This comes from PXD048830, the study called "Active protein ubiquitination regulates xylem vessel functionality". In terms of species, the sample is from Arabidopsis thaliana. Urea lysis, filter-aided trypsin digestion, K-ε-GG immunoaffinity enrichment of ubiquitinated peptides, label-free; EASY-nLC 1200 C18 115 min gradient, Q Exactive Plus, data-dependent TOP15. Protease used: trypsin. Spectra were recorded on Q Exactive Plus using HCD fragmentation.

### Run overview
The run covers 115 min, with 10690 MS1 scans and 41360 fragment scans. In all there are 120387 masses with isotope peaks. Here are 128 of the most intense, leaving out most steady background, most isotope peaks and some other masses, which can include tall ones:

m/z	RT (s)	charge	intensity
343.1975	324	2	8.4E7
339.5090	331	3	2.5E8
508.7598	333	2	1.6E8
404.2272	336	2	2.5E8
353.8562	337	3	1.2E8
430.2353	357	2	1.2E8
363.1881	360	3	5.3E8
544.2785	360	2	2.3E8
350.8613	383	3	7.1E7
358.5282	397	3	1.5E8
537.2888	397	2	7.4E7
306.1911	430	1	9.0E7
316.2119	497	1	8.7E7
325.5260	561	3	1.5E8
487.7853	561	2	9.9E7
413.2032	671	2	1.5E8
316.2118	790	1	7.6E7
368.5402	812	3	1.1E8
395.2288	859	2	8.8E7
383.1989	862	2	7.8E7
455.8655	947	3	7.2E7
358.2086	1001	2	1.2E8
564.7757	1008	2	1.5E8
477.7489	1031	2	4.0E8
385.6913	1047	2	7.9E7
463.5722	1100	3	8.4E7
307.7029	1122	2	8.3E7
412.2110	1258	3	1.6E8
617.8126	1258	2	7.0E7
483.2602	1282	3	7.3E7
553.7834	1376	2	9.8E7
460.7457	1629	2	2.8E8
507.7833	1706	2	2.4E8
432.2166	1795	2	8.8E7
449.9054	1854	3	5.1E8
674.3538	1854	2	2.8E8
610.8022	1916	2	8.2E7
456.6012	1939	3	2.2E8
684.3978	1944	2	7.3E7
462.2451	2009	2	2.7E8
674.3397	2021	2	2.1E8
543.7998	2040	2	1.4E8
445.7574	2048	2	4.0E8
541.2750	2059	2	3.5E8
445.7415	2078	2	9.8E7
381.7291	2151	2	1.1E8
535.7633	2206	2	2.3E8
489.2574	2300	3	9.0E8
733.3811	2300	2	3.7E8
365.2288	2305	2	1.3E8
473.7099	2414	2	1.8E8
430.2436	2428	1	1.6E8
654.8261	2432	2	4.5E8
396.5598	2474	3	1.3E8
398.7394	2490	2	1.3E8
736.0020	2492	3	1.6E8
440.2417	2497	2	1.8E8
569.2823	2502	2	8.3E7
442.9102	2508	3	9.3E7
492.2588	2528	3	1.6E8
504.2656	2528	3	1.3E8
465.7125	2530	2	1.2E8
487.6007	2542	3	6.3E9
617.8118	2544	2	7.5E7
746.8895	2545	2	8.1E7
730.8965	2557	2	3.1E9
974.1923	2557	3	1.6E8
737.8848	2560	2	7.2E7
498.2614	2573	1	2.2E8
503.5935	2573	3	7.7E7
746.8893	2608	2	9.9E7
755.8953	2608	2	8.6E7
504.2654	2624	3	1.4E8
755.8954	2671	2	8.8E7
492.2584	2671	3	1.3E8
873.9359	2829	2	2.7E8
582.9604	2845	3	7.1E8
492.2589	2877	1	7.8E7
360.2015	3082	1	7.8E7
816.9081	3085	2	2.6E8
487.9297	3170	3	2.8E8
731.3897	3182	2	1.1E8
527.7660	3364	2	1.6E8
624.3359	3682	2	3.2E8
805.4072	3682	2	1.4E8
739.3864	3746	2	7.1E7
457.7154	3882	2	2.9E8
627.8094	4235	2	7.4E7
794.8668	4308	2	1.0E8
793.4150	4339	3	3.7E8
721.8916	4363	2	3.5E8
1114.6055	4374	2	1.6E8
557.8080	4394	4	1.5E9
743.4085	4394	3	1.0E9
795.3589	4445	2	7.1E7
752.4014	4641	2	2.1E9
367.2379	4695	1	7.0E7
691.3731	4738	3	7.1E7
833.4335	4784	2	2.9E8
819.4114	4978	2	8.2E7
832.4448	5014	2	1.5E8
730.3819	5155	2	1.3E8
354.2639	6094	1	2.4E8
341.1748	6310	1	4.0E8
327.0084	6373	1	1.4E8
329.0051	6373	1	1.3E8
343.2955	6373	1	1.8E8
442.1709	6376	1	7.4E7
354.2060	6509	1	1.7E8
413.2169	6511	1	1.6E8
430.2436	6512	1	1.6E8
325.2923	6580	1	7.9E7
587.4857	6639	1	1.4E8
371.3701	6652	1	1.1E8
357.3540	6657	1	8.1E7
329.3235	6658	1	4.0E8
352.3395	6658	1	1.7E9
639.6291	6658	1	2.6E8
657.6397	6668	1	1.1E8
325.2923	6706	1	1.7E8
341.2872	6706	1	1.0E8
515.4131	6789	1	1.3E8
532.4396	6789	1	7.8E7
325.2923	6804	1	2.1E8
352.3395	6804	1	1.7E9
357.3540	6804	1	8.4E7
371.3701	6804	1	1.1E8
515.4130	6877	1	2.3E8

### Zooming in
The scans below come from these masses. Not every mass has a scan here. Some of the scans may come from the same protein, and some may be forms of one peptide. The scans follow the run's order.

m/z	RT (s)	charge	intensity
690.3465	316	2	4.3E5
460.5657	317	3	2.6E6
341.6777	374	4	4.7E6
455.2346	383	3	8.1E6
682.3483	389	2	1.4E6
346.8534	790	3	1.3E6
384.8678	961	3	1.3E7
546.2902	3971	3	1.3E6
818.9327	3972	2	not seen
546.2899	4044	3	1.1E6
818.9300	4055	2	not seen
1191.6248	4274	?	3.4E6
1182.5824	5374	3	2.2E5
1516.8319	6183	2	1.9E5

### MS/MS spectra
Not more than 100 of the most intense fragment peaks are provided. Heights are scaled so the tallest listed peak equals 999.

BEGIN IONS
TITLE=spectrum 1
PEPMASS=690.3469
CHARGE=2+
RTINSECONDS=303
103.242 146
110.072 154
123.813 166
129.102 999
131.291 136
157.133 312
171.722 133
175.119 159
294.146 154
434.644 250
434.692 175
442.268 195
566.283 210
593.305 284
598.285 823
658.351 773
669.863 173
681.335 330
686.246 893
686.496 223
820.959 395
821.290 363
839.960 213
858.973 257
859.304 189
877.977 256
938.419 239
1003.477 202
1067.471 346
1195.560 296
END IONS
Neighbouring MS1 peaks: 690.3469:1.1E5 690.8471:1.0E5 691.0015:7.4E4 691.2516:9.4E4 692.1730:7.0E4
Assignments: 129.102 -> y1-H2O; 157.133 -> a2; 294.146 -> y2; 442.268 -> b4; 566.283 -> y9-CH4SO++; 593.305 -> y4; 598.285 -> y9++; 658.351 -> b6; 681.335 -> parent-H2O++; 938.419 -> y7; 1067.471 -> y8; 1195.560 -> y9
Possible peptides:
- AIKEESEGK(+114.04)M(+15.99)K (high, 99%)

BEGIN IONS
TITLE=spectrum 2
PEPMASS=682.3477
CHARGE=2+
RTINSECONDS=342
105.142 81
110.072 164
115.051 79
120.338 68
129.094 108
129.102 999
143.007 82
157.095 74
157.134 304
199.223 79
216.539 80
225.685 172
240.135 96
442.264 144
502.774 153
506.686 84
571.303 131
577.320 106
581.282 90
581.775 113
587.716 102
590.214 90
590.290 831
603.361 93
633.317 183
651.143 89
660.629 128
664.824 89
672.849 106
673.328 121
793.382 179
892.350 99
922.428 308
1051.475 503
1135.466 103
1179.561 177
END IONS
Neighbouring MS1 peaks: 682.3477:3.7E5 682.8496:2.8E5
Relative to scan 1, this peptide measures about 16.00 Da lighter. The peaks in common include that scan's b4. Moved by the same mass, divided by the ion's charge: that scan's y4 to 577.320, y7 to 922.428, y8 to 1051.475, y9 to 1179.561, y9++ to 590.290.
Assignments: 129.102 -> y1-H2O; 157.134 -> a2; 442.264 -> b4; 571.303 -> b5; 577.320 -> y4; 581.282 -> y9-H2O++; 581.775 -> y9-NH3++; 590.290 -> y9++; 793.382 -> y6; 922.428 -> y7; 1051.475 -> y8; 1179.561 -> y9
Possible peptides:
- AIKEESEGK(+114.04)MK (fairly high, 95%)

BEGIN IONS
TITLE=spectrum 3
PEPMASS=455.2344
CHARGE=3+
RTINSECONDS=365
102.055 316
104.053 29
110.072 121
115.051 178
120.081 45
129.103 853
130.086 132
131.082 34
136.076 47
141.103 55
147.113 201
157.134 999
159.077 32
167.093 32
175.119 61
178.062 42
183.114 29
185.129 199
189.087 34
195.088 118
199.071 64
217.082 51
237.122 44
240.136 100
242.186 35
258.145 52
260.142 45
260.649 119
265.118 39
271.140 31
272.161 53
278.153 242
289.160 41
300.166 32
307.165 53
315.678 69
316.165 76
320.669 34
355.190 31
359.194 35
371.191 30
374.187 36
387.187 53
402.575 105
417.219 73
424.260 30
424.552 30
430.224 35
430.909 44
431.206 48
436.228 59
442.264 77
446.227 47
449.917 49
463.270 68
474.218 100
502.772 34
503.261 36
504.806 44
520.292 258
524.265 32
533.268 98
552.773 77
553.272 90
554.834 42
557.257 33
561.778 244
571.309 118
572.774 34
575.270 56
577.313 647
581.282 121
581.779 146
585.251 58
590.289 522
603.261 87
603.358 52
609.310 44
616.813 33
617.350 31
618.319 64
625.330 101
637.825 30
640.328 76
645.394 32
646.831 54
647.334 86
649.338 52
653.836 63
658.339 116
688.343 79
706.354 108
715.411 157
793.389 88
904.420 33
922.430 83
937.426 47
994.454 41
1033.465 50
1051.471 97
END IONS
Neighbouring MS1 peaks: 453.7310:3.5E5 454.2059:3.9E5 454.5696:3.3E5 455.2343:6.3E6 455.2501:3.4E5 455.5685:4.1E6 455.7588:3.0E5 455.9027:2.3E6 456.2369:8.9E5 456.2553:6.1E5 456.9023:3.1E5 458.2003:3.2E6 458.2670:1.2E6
Same neutral mass as scan 2, at another charge and at about the same time. Recurring here: scan 2's b4, b5, y4, y6, y7, y8 and y9++.
Assignments: 102.055 -> E immonium; 104.053 -> M immonium; 129.103 -> y1-H2O; 130.086 -> y1-NH3; 147.113 -> y1; 157.134 -> a2; 185.129 -> b2; 189.087 -> int. ES-CO; 199.071 -> int. ES-H2O; 217.082 -> int. ES; 240.136 -> int. KE-H2O; 242.186 -> int. IK; 258.145 -> int. KE; 260.142 -> y2-H2O; 260.649 -> y3++; 278.153 -> y2; 289.160 -> y4++; 300.166 -> int. GK(+114.04); 320.669 -> b6-H2O++; 374.187 -> int. K(+114.04)M; 387.187 -> int. KEE; 424.260 -> b4-H2O; 431.206 -> int. GK(+114.04)M; 442.264 -> b4; 474.218 -> int. KEES; 503.261 -> y3-NH3; 520.292 -> y3; 571.309 -> b5; 577.313 -> y4; 581.282 -> y9-H2O++; 581.779 -> y9-NH3++; 590.289 -> y9++; 637.825 -> y10-H2O++; 640.328 -> b6-H2O; 646.831 -> y10++; 658.339 -> b6; 688.343 -> y5-H2O; 706.354 -> y5; 793.389 -> y6; 904.420 -> y7-H2O; 922.430 -> y7; 1033.465 -> y8-H2O; 1051.471 -> y8
Possible peptides:
- AIKEESEGK(+114.04)MK (high, 99%)

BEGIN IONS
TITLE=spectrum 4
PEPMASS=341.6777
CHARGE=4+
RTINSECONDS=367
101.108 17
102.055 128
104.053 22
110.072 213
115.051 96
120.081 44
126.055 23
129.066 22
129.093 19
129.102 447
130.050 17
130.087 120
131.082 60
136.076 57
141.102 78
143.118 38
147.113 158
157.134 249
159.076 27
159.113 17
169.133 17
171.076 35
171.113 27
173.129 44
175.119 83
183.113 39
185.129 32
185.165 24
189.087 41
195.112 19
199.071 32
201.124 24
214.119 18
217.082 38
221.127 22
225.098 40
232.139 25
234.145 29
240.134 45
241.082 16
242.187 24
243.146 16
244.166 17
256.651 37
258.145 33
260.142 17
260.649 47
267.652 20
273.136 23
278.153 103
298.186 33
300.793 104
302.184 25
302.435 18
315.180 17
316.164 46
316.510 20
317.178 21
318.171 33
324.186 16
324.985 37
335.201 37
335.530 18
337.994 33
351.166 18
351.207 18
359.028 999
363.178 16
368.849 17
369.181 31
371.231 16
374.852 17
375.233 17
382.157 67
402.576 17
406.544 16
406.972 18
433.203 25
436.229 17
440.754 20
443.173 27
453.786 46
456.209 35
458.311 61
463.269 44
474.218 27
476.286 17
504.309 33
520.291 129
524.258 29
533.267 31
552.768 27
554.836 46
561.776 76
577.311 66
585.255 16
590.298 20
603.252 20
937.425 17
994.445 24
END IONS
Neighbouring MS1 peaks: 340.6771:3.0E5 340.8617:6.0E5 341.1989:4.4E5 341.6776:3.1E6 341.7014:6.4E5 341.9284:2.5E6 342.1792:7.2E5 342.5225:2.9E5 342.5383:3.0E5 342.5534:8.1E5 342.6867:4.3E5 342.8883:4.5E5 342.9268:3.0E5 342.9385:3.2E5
Same neutral mass as scan 3, at another charge and at about the same time. Recurring here: scan 3's b2, y1, y2, y3, y3++ and y4.
Assignments: 101.108 -> K immonium; 102.055 -> E immonium; 104.053 -> M immonium; 129.102 -> y1-H2O; 130.087 -> y1-NH3; 147.113 -> y1; 157.134 -> a2; 185.129 -> b2; 260.142 -> y2-H2O; 260.649 -> y3++; 278.153 -> y2; 351.166 -> y8+++; 520.291 -> y3; 577.311 -> y4
Possible peptides:
- AIKEESEGK(+114.04)MK (fairly high, 95%)

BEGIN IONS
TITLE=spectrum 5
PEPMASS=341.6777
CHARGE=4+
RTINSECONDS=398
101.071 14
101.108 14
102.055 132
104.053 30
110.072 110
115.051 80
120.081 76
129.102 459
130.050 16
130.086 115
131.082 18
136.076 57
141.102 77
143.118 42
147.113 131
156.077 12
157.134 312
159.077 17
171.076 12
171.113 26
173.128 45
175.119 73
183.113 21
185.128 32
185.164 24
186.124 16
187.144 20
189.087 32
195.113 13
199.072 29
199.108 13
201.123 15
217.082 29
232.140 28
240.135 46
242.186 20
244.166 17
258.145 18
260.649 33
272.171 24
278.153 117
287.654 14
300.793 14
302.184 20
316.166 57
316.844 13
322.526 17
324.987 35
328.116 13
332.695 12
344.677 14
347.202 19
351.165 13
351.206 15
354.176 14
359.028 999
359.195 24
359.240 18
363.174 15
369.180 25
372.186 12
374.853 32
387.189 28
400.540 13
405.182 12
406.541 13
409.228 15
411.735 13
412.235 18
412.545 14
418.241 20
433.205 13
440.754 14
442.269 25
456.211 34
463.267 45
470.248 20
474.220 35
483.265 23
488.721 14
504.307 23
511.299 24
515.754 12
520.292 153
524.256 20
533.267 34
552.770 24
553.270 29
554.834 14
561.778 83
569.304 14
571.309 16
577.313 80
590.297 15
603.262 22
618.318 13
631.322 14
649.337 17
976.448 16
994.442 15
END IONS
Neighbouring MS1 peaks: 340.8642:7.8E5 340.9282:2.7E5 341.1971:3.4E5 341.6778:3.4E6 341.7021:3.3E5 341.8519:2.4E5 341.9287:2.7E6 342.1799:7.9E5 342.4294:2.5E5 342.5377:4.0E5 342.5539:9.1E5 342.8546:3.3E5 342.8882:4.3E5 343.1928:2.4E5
The same precursor as scan 4. Recurring here: that scan's b2, y1, y2, y3, y3++, y4 and y8+++.
Assignments: 101.108 -> K immonium; 102.055 -> E immonium; 104.053 -> M immonium; 129.102 -> y1-H2O; 130.086 -> y1-NH3; 147.113 -> y1; 157.134 -> a2; 185.128 -> b2; 260.649 -> y3++; 278.153 -> y2; 344.677 -> y5-H2O++; 351.165 -> y8+++; 369.180 -> int. KEE-H2O; 387.189 -> int. KEE; 442.269 -> b4; 474.220 -> int. KEES; 520.292 -> y3; 571.309 -> b5; 577.313 -> y4
Possible peptides:
- AIKEESEGK(+114.04)MK (high, 99%)

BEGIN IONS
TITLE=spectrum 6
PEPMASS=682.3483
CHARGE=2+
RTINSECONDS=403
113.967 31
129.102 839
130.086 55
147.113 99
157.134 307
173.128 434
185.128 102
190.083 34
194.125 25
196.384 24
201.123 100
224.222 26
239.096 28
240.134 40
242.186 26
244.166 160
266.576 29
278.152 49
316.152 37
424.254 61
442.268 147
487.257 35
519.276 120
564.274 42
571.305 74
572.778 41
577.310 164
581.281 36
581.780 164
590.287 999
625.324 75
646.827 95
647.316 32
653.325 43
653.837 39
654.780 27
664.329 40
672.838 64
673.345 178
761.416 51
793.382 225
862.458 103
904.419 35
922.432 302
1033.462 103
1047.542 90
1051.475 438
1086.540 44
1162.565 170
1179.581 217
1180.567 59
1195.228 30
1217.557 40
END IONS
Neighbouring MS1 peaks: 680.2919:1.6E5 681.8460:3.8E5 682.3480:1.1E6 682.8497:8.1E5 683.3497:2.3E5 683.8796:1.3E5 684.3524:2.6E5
The same neutral mass as scan 4, in a different charge state. The peaks in common include that scan's b2, y1, y2 and y4.
Assignments: 129.102 -> y1-H2O; 130.086 -> y1-NH3; 147.113 -> y1; 157.134 -> a2; 185.128 -> b2; 242.186 -> int. IK; 278.152 -> y2; 424.254 -> b4-H2O; 442.268 -> b4; 571.305 -> b5; 577.310 -> y4; 581.281 -> y9-H2O++; 581.780 -> y9-NH3++; 590.287 -> y9++; 646.827 -> y10++; 673.345 -> parent-H2O++; 793.382 -> y6; 904.419 -> y7-H2O; 922.432 -> y7; 1033.462 -> y8-H2O; 1051.475 -> y8; 1086.540 -> b9; 1179.581 -> y9
Possible peptides:
- AIKEESEGK(+114.04)MK (high, 99%)

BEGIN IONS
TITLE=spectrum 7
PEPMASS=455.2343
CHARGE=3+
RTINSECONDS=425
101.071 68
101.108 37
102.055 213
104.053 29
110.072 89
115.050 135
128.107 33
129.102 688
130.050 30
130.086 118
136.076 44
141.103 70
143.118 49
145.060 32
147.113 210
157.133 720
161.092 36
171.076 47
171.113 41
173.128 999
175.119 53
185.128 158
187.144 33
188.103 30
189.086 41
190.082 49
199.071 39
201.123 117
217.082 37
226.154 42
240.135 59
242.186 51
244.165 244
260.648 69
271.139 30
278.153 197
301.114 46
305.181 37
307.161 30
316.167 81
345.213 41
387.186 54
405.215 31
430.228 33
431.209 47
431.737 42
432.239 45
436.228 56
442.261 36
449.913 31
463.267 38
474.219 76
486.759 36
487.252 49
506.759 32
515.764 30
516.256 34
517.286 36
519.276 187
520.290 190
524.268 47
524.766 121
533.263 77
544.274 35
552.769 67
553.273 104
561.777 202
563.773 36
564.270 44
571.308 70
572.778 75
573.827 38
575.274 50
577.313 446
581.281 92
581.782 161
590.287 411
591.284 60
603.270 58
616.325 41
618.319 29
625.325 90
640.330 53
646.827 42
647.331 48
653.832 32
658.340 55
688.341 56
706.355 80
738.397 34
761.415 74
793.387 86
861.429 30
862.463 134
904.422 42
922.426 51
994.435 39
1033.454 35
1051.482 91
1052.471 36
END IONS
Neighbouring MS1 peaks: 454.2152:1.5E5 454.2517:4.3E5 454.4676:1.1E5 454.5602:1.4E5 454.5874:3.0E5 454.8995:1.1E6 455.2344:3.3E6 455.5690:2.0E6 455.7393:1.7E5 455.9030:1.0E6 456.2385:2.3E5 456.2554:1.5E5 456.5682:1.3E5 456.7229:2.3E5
The same neutral mass as scan 2, at another charge. Recurring here: scan 2's b4, b5, y4, y6, y7 and y9++.
Assignments: 101.108 -> K immonium; 102.055 -> E immonium; 104.053 -> M immonium; 129.102 -> y1-H2O; 130.086 -> y1-NH3; 147.113 -> y1; 157.133 -> a2; 185.128 -> b2; 260.648 -> y3++; 278.153 -> y2; 387.186 -> int. KEE; 431.209 -> int. GK(+114.04)M; 442.261 -> b4; 474.219 -> int. KEES; 520.290 -> y3; 571.308 -> b5; 577.313 -> y4; 581.281 -> y9-H2O++; 590.287 -> y9++; 640.330 -> b6-H2O; 646.827 -> y10++; 647.331 -> y10++ isotope; 658.340 -> b6; 688.341 -> y5-H2O; 706.355 -> y5; 793.387 -> y6; 904.422 -> y7-H2O; 922.426 -> y7; 1033.454 -> y8-H2O
Possible peptides:
- AIKEESEGK(+114.04)MK (high, 99%)

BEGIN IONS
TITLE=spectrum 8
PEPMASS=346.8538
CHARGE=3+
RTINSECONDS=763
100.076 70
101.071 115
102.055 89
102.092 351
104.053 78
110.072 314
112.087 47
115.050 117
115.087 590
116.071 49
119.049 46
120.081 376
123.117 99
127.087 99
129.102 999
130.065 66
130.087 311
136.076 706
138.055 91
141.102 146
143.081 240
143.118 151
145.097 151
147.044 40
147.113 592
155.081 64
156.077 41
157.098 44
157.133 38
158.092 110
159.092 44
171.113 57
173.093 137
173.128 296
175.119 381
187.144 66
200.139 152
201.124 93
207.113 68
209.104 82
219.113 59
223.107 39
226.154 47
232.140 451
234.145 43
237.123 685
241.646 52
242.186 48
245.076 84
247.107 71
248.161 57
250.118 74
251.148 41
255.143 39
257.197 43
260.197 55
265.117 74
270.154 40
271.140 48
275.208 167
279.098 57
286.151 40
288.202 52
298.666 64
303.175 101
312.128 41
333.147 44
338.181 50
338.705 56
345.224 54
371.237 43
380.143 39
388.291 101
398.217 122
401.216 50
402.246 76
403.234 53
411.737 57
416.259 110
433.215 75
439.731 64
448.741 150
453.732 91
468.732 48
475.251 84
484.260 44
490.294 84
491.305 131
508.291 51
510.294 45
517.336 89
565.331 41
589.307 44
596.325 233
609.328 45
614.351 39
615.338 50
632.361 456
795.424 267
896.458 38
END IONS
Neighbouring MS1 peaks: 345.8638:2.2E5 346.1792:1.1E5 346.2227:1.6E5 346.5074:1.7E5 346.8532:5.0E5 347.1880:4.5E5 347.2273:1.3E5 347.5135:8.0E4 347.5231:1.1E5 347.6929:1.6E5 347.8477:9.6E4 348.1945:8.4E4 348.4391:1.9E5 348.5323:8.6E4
Assignments: 102.055 -> E immonium; 115.087 -> a2; 129.102 -> y1-H2O; 130.087 -> y1-NH3; 136.076 -> Y immonium; 143.081 -> b2; 147.113 -> y1; 257.197 -> y2-H2O; 275.208 -> y2; 380.143 -> int. TYD; 388.291 -> y3; 398.217 -> y6++; 439.731 -> y7-H2O++; 448.741 -> y7++; 475.251 -> y8-H2O++; 484.260 -> y8++; 517.336 -> y4; 614.351 -> y5-H2O; 615.338 -> y5-NH3; 632.361 -> y5; 795.424 -> y6
Possible peptides:
- AATYDEIKK (high, 99%)

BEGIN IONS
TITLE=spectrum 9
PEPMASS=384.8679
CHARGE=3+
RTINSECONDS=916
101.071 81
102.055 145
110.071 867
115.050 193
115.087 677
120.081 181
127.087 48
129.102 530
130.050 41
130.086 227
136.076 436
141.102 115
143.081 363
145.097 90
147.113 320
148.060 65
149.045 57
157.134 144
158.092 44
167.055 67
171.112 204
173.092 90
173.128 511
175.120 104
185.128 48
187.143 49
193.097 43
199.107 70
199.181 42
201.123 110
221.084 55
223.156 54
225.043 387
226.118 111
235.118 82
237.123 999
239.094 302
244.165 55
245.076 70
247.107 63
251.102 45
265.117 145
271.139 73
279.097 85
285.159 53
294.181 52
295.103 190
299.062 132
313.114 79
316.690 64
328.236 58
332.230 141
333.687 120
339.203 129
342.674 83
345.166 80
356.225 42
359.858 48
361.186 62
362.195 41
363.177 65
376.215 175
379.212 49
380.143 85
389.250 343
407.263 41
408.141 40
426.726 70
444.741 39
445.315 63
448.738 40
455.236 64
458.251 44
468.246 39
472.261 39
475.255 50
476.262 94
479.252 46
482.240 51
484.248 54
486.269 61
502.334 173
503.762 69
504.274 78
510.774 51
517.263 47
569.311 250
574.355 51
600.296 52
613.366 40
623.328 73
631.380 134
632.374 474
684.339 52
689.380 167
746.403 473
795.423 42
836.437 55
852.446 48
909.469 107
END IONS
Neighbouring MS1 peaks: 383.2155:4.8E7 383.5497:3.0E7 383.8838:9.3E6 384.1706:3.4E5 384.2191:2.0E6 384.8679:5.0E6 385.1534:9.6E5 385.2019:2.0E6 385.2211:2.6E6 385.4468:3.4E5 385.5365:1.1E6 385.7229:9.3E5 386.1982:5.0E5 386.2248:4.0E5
Against scan 8, the neutral mass is about 114.04 Da heavier. The peaks in common include scan 8's b2 and y1. Shifted by that mass: scan 8's y2 to 389.250, y3 to 502.334, y4 to 631.380, y5 to 746.403, y6 to 909.469.
Assignments: 102.055 -> E immonium; 115.087 -> a2; 129.102 -> y1-H2O; 130.086 -> y1-NH3; 136.076 -> Y immonium; 143.081 -> b2; 147.113 -> y1; 226.118 -> b3-H2O; 361.186 -> y8+++; 380.143 -> int. TYD; 389.250 -> y2; 408.141 -> int. YDE; 455.236 -> y6++; 502.334 -> y3; 600.296 -> int. DEIK(+114.04); 613.366 -> y4-H2O; 631.380 -> y4; 746.403 -> y5; 909.469 -> y6
Possible peptides:
- AATYDEIK(+114.04)K (high, 99%)

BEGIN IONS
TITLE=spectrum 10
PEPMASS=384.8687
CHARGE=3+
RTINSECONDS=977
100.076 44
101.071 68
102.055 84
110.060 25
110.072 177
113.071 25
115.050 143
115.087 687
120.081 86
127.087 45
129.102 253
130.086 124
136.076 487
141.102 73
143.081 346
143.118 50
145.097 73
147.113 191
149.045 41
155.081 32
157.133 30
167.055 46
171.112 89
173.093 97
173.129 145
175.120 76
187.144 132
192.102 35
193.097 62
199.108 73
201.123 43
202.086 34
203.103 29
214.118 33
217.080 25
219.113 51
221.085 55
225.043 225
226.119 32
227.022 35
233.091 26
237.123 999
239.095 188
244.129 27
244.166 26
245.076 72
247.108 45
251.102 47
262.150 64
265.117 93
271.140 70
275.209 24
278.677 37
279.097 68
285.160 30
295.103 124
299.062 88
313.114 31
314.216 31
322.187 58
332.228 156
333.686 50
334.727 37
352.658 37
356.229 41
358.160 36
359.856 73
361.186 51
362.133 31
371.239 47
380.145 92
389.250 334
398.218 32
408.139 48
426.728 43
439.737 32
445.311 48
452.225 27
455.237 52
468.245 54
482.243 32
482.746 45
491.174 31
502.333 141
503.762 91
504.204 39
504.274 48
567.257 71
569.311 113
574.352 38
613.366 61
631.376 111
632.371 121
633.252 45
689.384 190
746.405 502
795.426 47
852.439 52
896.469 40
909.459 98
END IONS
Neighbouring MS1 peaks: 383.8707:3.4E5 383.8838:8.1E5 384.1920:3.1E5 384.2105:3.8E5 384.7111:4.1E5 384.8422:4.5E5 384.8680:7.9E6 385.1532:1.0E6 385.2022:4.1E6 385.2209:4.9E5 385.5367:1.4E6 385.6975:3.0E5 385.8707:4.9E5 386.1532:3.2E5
Same precursor as scan 9. The peaks in common include scan 9's y1, y2, y3, y4, y5, y6, y6++ and y8+++.
Assignments: 102.055 -> E immonium; 115.087 -> a2; 129.102 -> y1-H2O; 130.086 -> y1-NH3; 136.076 -> Y immonium; 143.081 -> b2; 147.113 -> y1; 226.119 -> b3-H2O; 244.129 -> b3; 358.160 -> int. DEI; 361.186 -> y8+++; 362.133 -> int. TYD-H2O; 371.239 -> y2-H2O; 380.145 -> int. TYD; 389.250 -> y2; 408.139 -> int. YDE; 455.237 -> y6++; 502.333 -> y3; 504.204 -> b5-H2O; 613.366 -> y4-H2O; 631.376 -> y4; 633.252 -> b6-H2O; 746.405 -> y5; 909.459 -> y6
Possible peptides:
- AATYDEIK(+114.04)K (high, 99%)

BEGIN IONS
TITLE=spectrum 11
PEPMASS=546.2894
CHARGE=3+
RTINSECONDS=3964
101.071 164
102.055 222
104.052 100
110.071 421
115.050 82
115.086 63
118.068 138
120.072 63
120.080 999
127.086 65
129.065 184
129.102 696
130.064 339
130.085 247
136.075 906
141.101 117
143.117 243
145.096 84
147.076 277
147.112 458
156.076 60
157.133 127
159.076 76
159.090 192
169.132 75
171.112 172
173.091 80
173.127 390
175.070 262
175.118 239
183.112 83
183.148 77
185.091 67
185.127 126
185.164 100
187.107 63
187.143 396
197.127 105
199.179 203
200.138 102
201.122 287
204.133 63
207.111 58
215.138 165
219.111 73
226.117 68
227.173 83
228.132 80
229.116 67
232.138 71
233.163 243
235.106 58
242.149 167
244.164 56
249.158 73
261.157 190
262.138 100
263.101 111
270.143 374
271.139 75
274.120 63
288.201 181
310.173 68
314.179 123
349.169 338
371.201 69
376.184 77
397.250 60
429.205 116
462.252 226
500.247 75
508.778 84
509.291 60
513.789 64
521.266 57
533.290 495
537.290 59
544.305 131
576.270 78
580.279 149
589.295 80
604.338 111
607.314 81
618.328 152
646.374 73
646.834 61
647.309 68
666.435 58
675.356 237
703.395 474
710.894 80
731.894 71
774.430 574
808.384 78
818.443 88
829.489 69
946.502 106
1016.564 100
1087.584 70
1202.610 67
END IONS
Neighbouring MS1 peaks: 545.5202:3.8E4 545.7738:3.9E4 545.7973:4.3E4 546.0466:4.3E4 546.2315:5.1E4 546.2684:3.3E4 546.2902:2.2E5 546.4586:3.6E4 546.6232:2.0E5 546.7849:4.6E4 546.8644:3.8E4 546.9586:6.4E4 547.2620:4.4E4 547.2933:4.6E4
Assignments: 120.080 -> F immonium; 129.102 -> y1-H2O; 130.085 -> y1-NH3; 147.076 -> a2; 147.112 -> y1; 175.070 -> b2; 242.149 -> int. AGI; 262.138 -> y2; 270.143 -> b3-H2O; 349.169 -> y3; 371.201 -> int. K(+114.04)AG; 376.184 -> int. IFD; 429.205 -> int. DAK(+114.04); 462.252 -> y4; 500.247 -> int. DAK(+114.04)A; 533.290 -> y5; 544.305 -> y10++; 576.270 -> int. FDAK(+114.04); 646.374 -> y6; 675.356 -> y12++; 703.395 -> y7; 731.894 -> y13++; 774.430 -> y8; 1016.564 -> y9
Possible peptides:
- SSIFDAK(+114.04)AGIALSDK (high, 99%)

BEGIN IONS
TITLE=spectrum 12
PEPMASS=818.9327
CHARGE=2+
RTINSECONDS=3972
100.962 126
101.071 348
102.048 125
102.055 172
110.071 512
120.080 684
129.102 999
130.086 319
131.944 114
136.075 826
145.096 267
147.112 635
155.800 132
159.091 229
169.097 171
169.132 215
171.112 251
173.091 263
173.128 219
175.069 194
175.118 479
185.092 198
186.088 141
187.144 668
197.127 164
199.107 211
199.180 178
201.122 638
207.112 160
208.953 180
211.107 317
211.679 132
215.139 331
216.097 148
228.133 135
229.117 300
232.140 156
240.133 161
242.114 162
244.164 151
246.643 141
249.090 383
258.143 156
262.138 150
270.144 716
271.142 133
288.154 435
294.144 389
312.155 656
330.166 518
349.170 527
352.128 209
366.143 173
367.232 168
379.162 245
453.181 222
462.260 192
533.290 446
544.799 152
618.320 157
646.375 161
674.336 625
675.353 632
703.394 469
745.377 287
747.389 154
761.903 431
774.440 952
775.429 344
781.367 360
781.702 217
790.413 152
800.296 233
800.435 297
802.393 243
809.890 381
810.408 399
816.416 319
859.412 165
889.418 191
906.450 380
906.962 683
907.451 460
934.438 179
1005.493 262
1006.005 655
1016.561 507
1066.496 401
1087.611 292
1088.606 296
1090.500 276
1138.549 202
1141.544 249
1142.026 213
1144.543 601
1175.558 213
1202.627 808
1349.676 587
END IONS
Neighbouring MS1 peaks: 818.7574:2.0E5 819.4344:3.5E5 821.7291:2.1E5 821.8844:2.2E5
The same neutral mass as scan 11, at another charge and at about the same time. The peaks in common include that scan's y3, y4, y5, y6, y7, y8, y9 and y12++.
Assignments: 120.080 -> F immonium; 129.102 -> y1-H2O; 130.086 -> y1-NH3; 147.112 -> y1; 175.069 -> b2; 262.138 -> y2; 270.144 -> b3-H2O; 288.154 -> b3; 349.170 -> y3; 462.260 -> y4; 533.290 -> y5; 646.375 -> y6; 675.353 -> y12++; 703.394 -> y7; 774.440 -> y8; 810.408 -> parent-NH3++; 1016.561 -> y9; 1087.611 -> y10; 1088.606 -> y10 isotope; 1202.627 -> y11
Possible peptides:
- SSIFDAK(+114.04)AGIALSDK (high, 99%)

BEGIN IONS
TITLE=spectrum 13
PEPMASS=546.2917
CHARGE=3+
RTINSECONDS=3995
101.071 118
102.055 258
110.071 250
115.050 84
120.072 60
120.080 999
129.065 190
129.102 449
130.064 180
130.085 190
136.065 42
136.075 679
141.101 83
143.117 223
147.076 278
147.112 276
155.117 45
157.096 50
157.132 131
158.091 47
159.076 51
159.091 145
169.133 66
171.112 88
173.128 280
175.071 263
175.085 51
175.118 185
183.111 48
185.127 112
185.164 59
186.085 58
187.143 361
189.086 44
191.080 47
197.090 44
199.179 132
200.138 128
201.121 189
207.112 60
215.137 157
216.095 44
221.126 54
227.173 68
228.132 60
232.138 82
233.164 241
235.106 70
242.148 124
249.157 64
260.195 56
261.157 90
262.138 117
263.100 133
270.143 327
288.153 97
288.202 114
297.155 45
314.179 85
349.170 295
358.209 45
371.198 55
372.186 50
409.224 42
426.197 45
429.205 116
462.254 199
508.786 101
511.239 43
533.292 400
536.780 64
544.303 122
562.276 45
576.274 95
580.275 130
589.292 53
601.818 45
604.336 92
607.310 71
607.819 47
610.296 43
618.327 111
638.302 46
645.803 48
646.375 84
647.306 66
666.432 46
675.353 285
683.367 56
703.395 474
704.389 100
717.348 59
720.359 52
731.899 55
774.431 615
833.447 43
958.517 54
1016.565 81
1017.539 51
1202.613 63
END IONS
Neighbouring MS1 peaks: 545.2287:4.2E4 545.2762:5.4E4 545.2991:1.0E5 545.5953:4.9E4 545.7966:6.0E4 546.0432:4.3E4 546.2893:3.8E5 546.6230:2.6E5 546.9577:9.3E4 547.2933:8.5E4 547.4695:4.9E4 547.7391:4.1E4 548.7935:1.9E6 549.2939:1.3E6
The same neutral mass as scan 12, at another charge and at about the same time. The peaks in common include scan 12's y3, y4, y5, y6, y7, y8, y9 and y12++.
Assignments: 120.080 -> F immonium; 129.102 -> y1-H2O; 130.085 -> y1-NH3; 147.076 -> a2; 147.112 -> y1; 175.071 -> b2; 175.085 -> y3++; 242.148 -> int. AGI; 262.138 -> y2; 270.143 -> b3-H2O; 288.153 -> b3; 349.170 -> y3; 429.205 -> int. DAK(+114.04); 462.254 -> y4; 508.786 -> y9++; 533.292 -> y5; 544.303 -> y10++; 576.274 -> int. FDAK(+114.04); 601.818 -> y11++; 646.375 -> y6; 675.353 -> y12++; 703.395 -> y7; 731.899 -> y13++; 774.431 -> y8; 1016.565 -> y9
Possible peptides:
- SSIFDAK(+114.04)AGIALSDK (high, 99%)

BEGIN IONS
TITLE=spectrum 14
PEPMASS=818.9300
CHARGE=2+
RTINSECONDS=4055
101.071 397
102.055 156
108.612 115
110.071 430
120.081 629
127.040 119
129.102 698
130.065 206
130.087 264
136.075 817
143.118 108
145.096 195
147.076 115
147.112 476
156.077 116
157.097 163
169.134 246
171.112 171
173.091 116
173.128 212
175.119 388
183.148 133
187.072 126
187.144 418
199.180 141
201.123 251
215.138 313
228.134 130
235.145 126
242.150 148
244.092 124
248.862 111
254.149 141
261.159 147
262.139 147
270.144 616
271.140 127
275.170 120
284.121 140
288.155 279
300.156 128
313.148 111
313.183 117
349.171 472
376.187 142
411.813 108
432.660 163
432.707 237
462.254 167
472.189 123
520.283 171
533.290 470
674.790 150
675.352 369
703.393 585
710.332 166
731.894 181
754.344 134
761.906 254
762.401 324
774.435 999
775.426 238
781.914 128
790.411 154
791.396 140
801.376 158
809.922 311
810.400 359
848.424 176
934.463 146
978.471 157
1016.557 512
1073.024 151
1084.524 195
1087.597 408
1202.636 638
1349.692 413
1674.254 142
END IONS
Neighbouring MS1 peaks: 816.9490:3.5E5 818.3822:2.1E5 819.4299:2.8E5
The same neutral mass as scan 11, at another charge, but 2 min later. Shared peaks include scan 11's y3, y4, y5, y7, y8, y9, y12++ and y13++.
Assignments: 120.081 -> F immonium; 129.102 -> y1-H2O; 130.087 -> y1-NH3; 143.118 -> int. GI-CO; 147.076 -> a2; 147.112 -> y1; 171.112 -> int. GI; 173.128 -> int. SI-CO; 187.072 -> int. DA; 201.123 -> int. SI; 242.150 -> int. AGI; 261.159 -> int. IF; 262.139 -> y2; 270.144 -> b3-H2O; 288.155 -> b3; 313.183 -> int. AGIA; 349.171 -> y3; 376.187 -> int. IFD; 462.254 -> y4; 533.290 -> y5; 675.352 -> y12++; 703.393 -> y7; 731.894 -> y13++; 774.435 -> y8; 775.426 -> y14++; 809.922 -> parent-H2O++; 934.463 -> b8; 1016.557 -> y9; 1087.597 -> y10; 1202.636 -> y11; 1349.692 -> y12
Possible peptides:
- SSIFDAK(+114.04)AGIALSDK (high, 99%)

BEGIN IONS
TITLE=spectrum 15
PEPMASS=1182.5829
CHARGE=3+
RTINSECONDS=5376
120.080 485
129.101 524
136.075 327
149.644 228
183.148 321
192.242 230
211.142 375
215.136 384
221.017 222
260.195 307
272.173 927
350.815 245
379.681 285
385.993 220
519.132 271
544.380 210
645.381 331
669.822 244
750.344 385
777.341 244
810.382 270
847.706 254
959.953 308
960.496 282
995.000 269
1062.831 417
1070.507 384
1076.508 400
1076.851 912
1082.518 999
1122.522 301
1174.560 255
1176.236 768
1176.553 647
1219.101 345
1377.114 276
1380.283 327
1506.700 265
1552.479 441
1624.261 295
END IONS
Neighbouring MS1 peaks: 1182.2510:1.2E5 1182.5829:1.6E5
Assignments: no ion series assigned
Possible peptides: no confident match

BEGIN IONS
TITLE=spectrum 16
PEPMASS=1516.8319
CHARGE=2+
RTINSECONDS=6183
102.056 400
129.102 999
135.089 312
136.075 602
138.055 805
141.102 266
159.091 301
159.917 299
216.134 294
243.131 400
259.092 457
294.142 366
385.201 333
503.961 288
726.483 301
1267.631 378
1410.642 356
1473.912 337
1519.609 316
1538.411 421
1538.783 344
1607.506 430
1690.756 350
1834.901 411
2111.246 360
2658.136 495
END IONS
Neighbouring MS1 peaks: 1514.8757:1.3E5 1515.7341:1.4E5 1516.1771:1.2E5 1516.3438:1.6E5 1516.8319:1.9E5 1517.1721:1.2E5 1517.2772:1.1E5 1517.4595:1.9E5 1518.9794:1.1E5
Assignments: no ion series assigned
Possible peptides: none found

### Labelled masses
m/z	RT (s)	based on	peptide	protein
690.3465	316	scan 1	AIKEESEGK(+114.04)M(+15.99)K	GAPC2
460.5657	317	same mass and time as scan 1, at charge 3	AIKEESEGK(+114.04)M(+15.99)K	GAPC2
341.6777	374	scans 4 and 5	AIKEESEGK(+114.04)MK	GAPC2
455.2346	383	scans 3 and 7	AIKEESEGK(+114.04)MK	GAPC2
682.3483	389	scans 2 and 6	AIKEESEGK(+114.04)MK	GAPC2
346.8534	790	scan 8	AATYDEIKK	GAPC2 (or a close relative)
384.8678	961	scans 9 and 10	AATYDEIK(+114.04)K	GAPC2 (or a close relative)
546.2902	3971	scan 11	SSIFDAK(+114.04)AGIALSDK	GAPC2 (or a close relative)
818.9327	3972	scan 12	SSIFDAK(+114.04)AGIALSDK	GAPC2 (or a close relative)
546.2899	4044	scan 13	SSIFDAK(+114.04)AGIALSDK	GAPC2 (or a close relative)
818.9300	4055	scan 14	SSIFDAK(+114.04)AGIALSDK	GAPC2 (or a close relative)
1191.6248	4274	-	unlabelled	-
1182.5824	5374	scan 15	unlabelled	-
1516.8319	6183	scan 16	unlabelled	-

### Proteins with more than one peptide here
- Scans 1, 2, 3, 4, 5, 6, 7, 8, 9, 10, 11, 12, 13 and 14: 3 peptides of Glyceraldehyde-3-phosphate dehydrogenase GAPC2, cytosolic (GAPC2, Q9FX54). These scans cover residues 256-275 and 296-310 of its 338 residues. 2 of the peptides could also come from a close relative.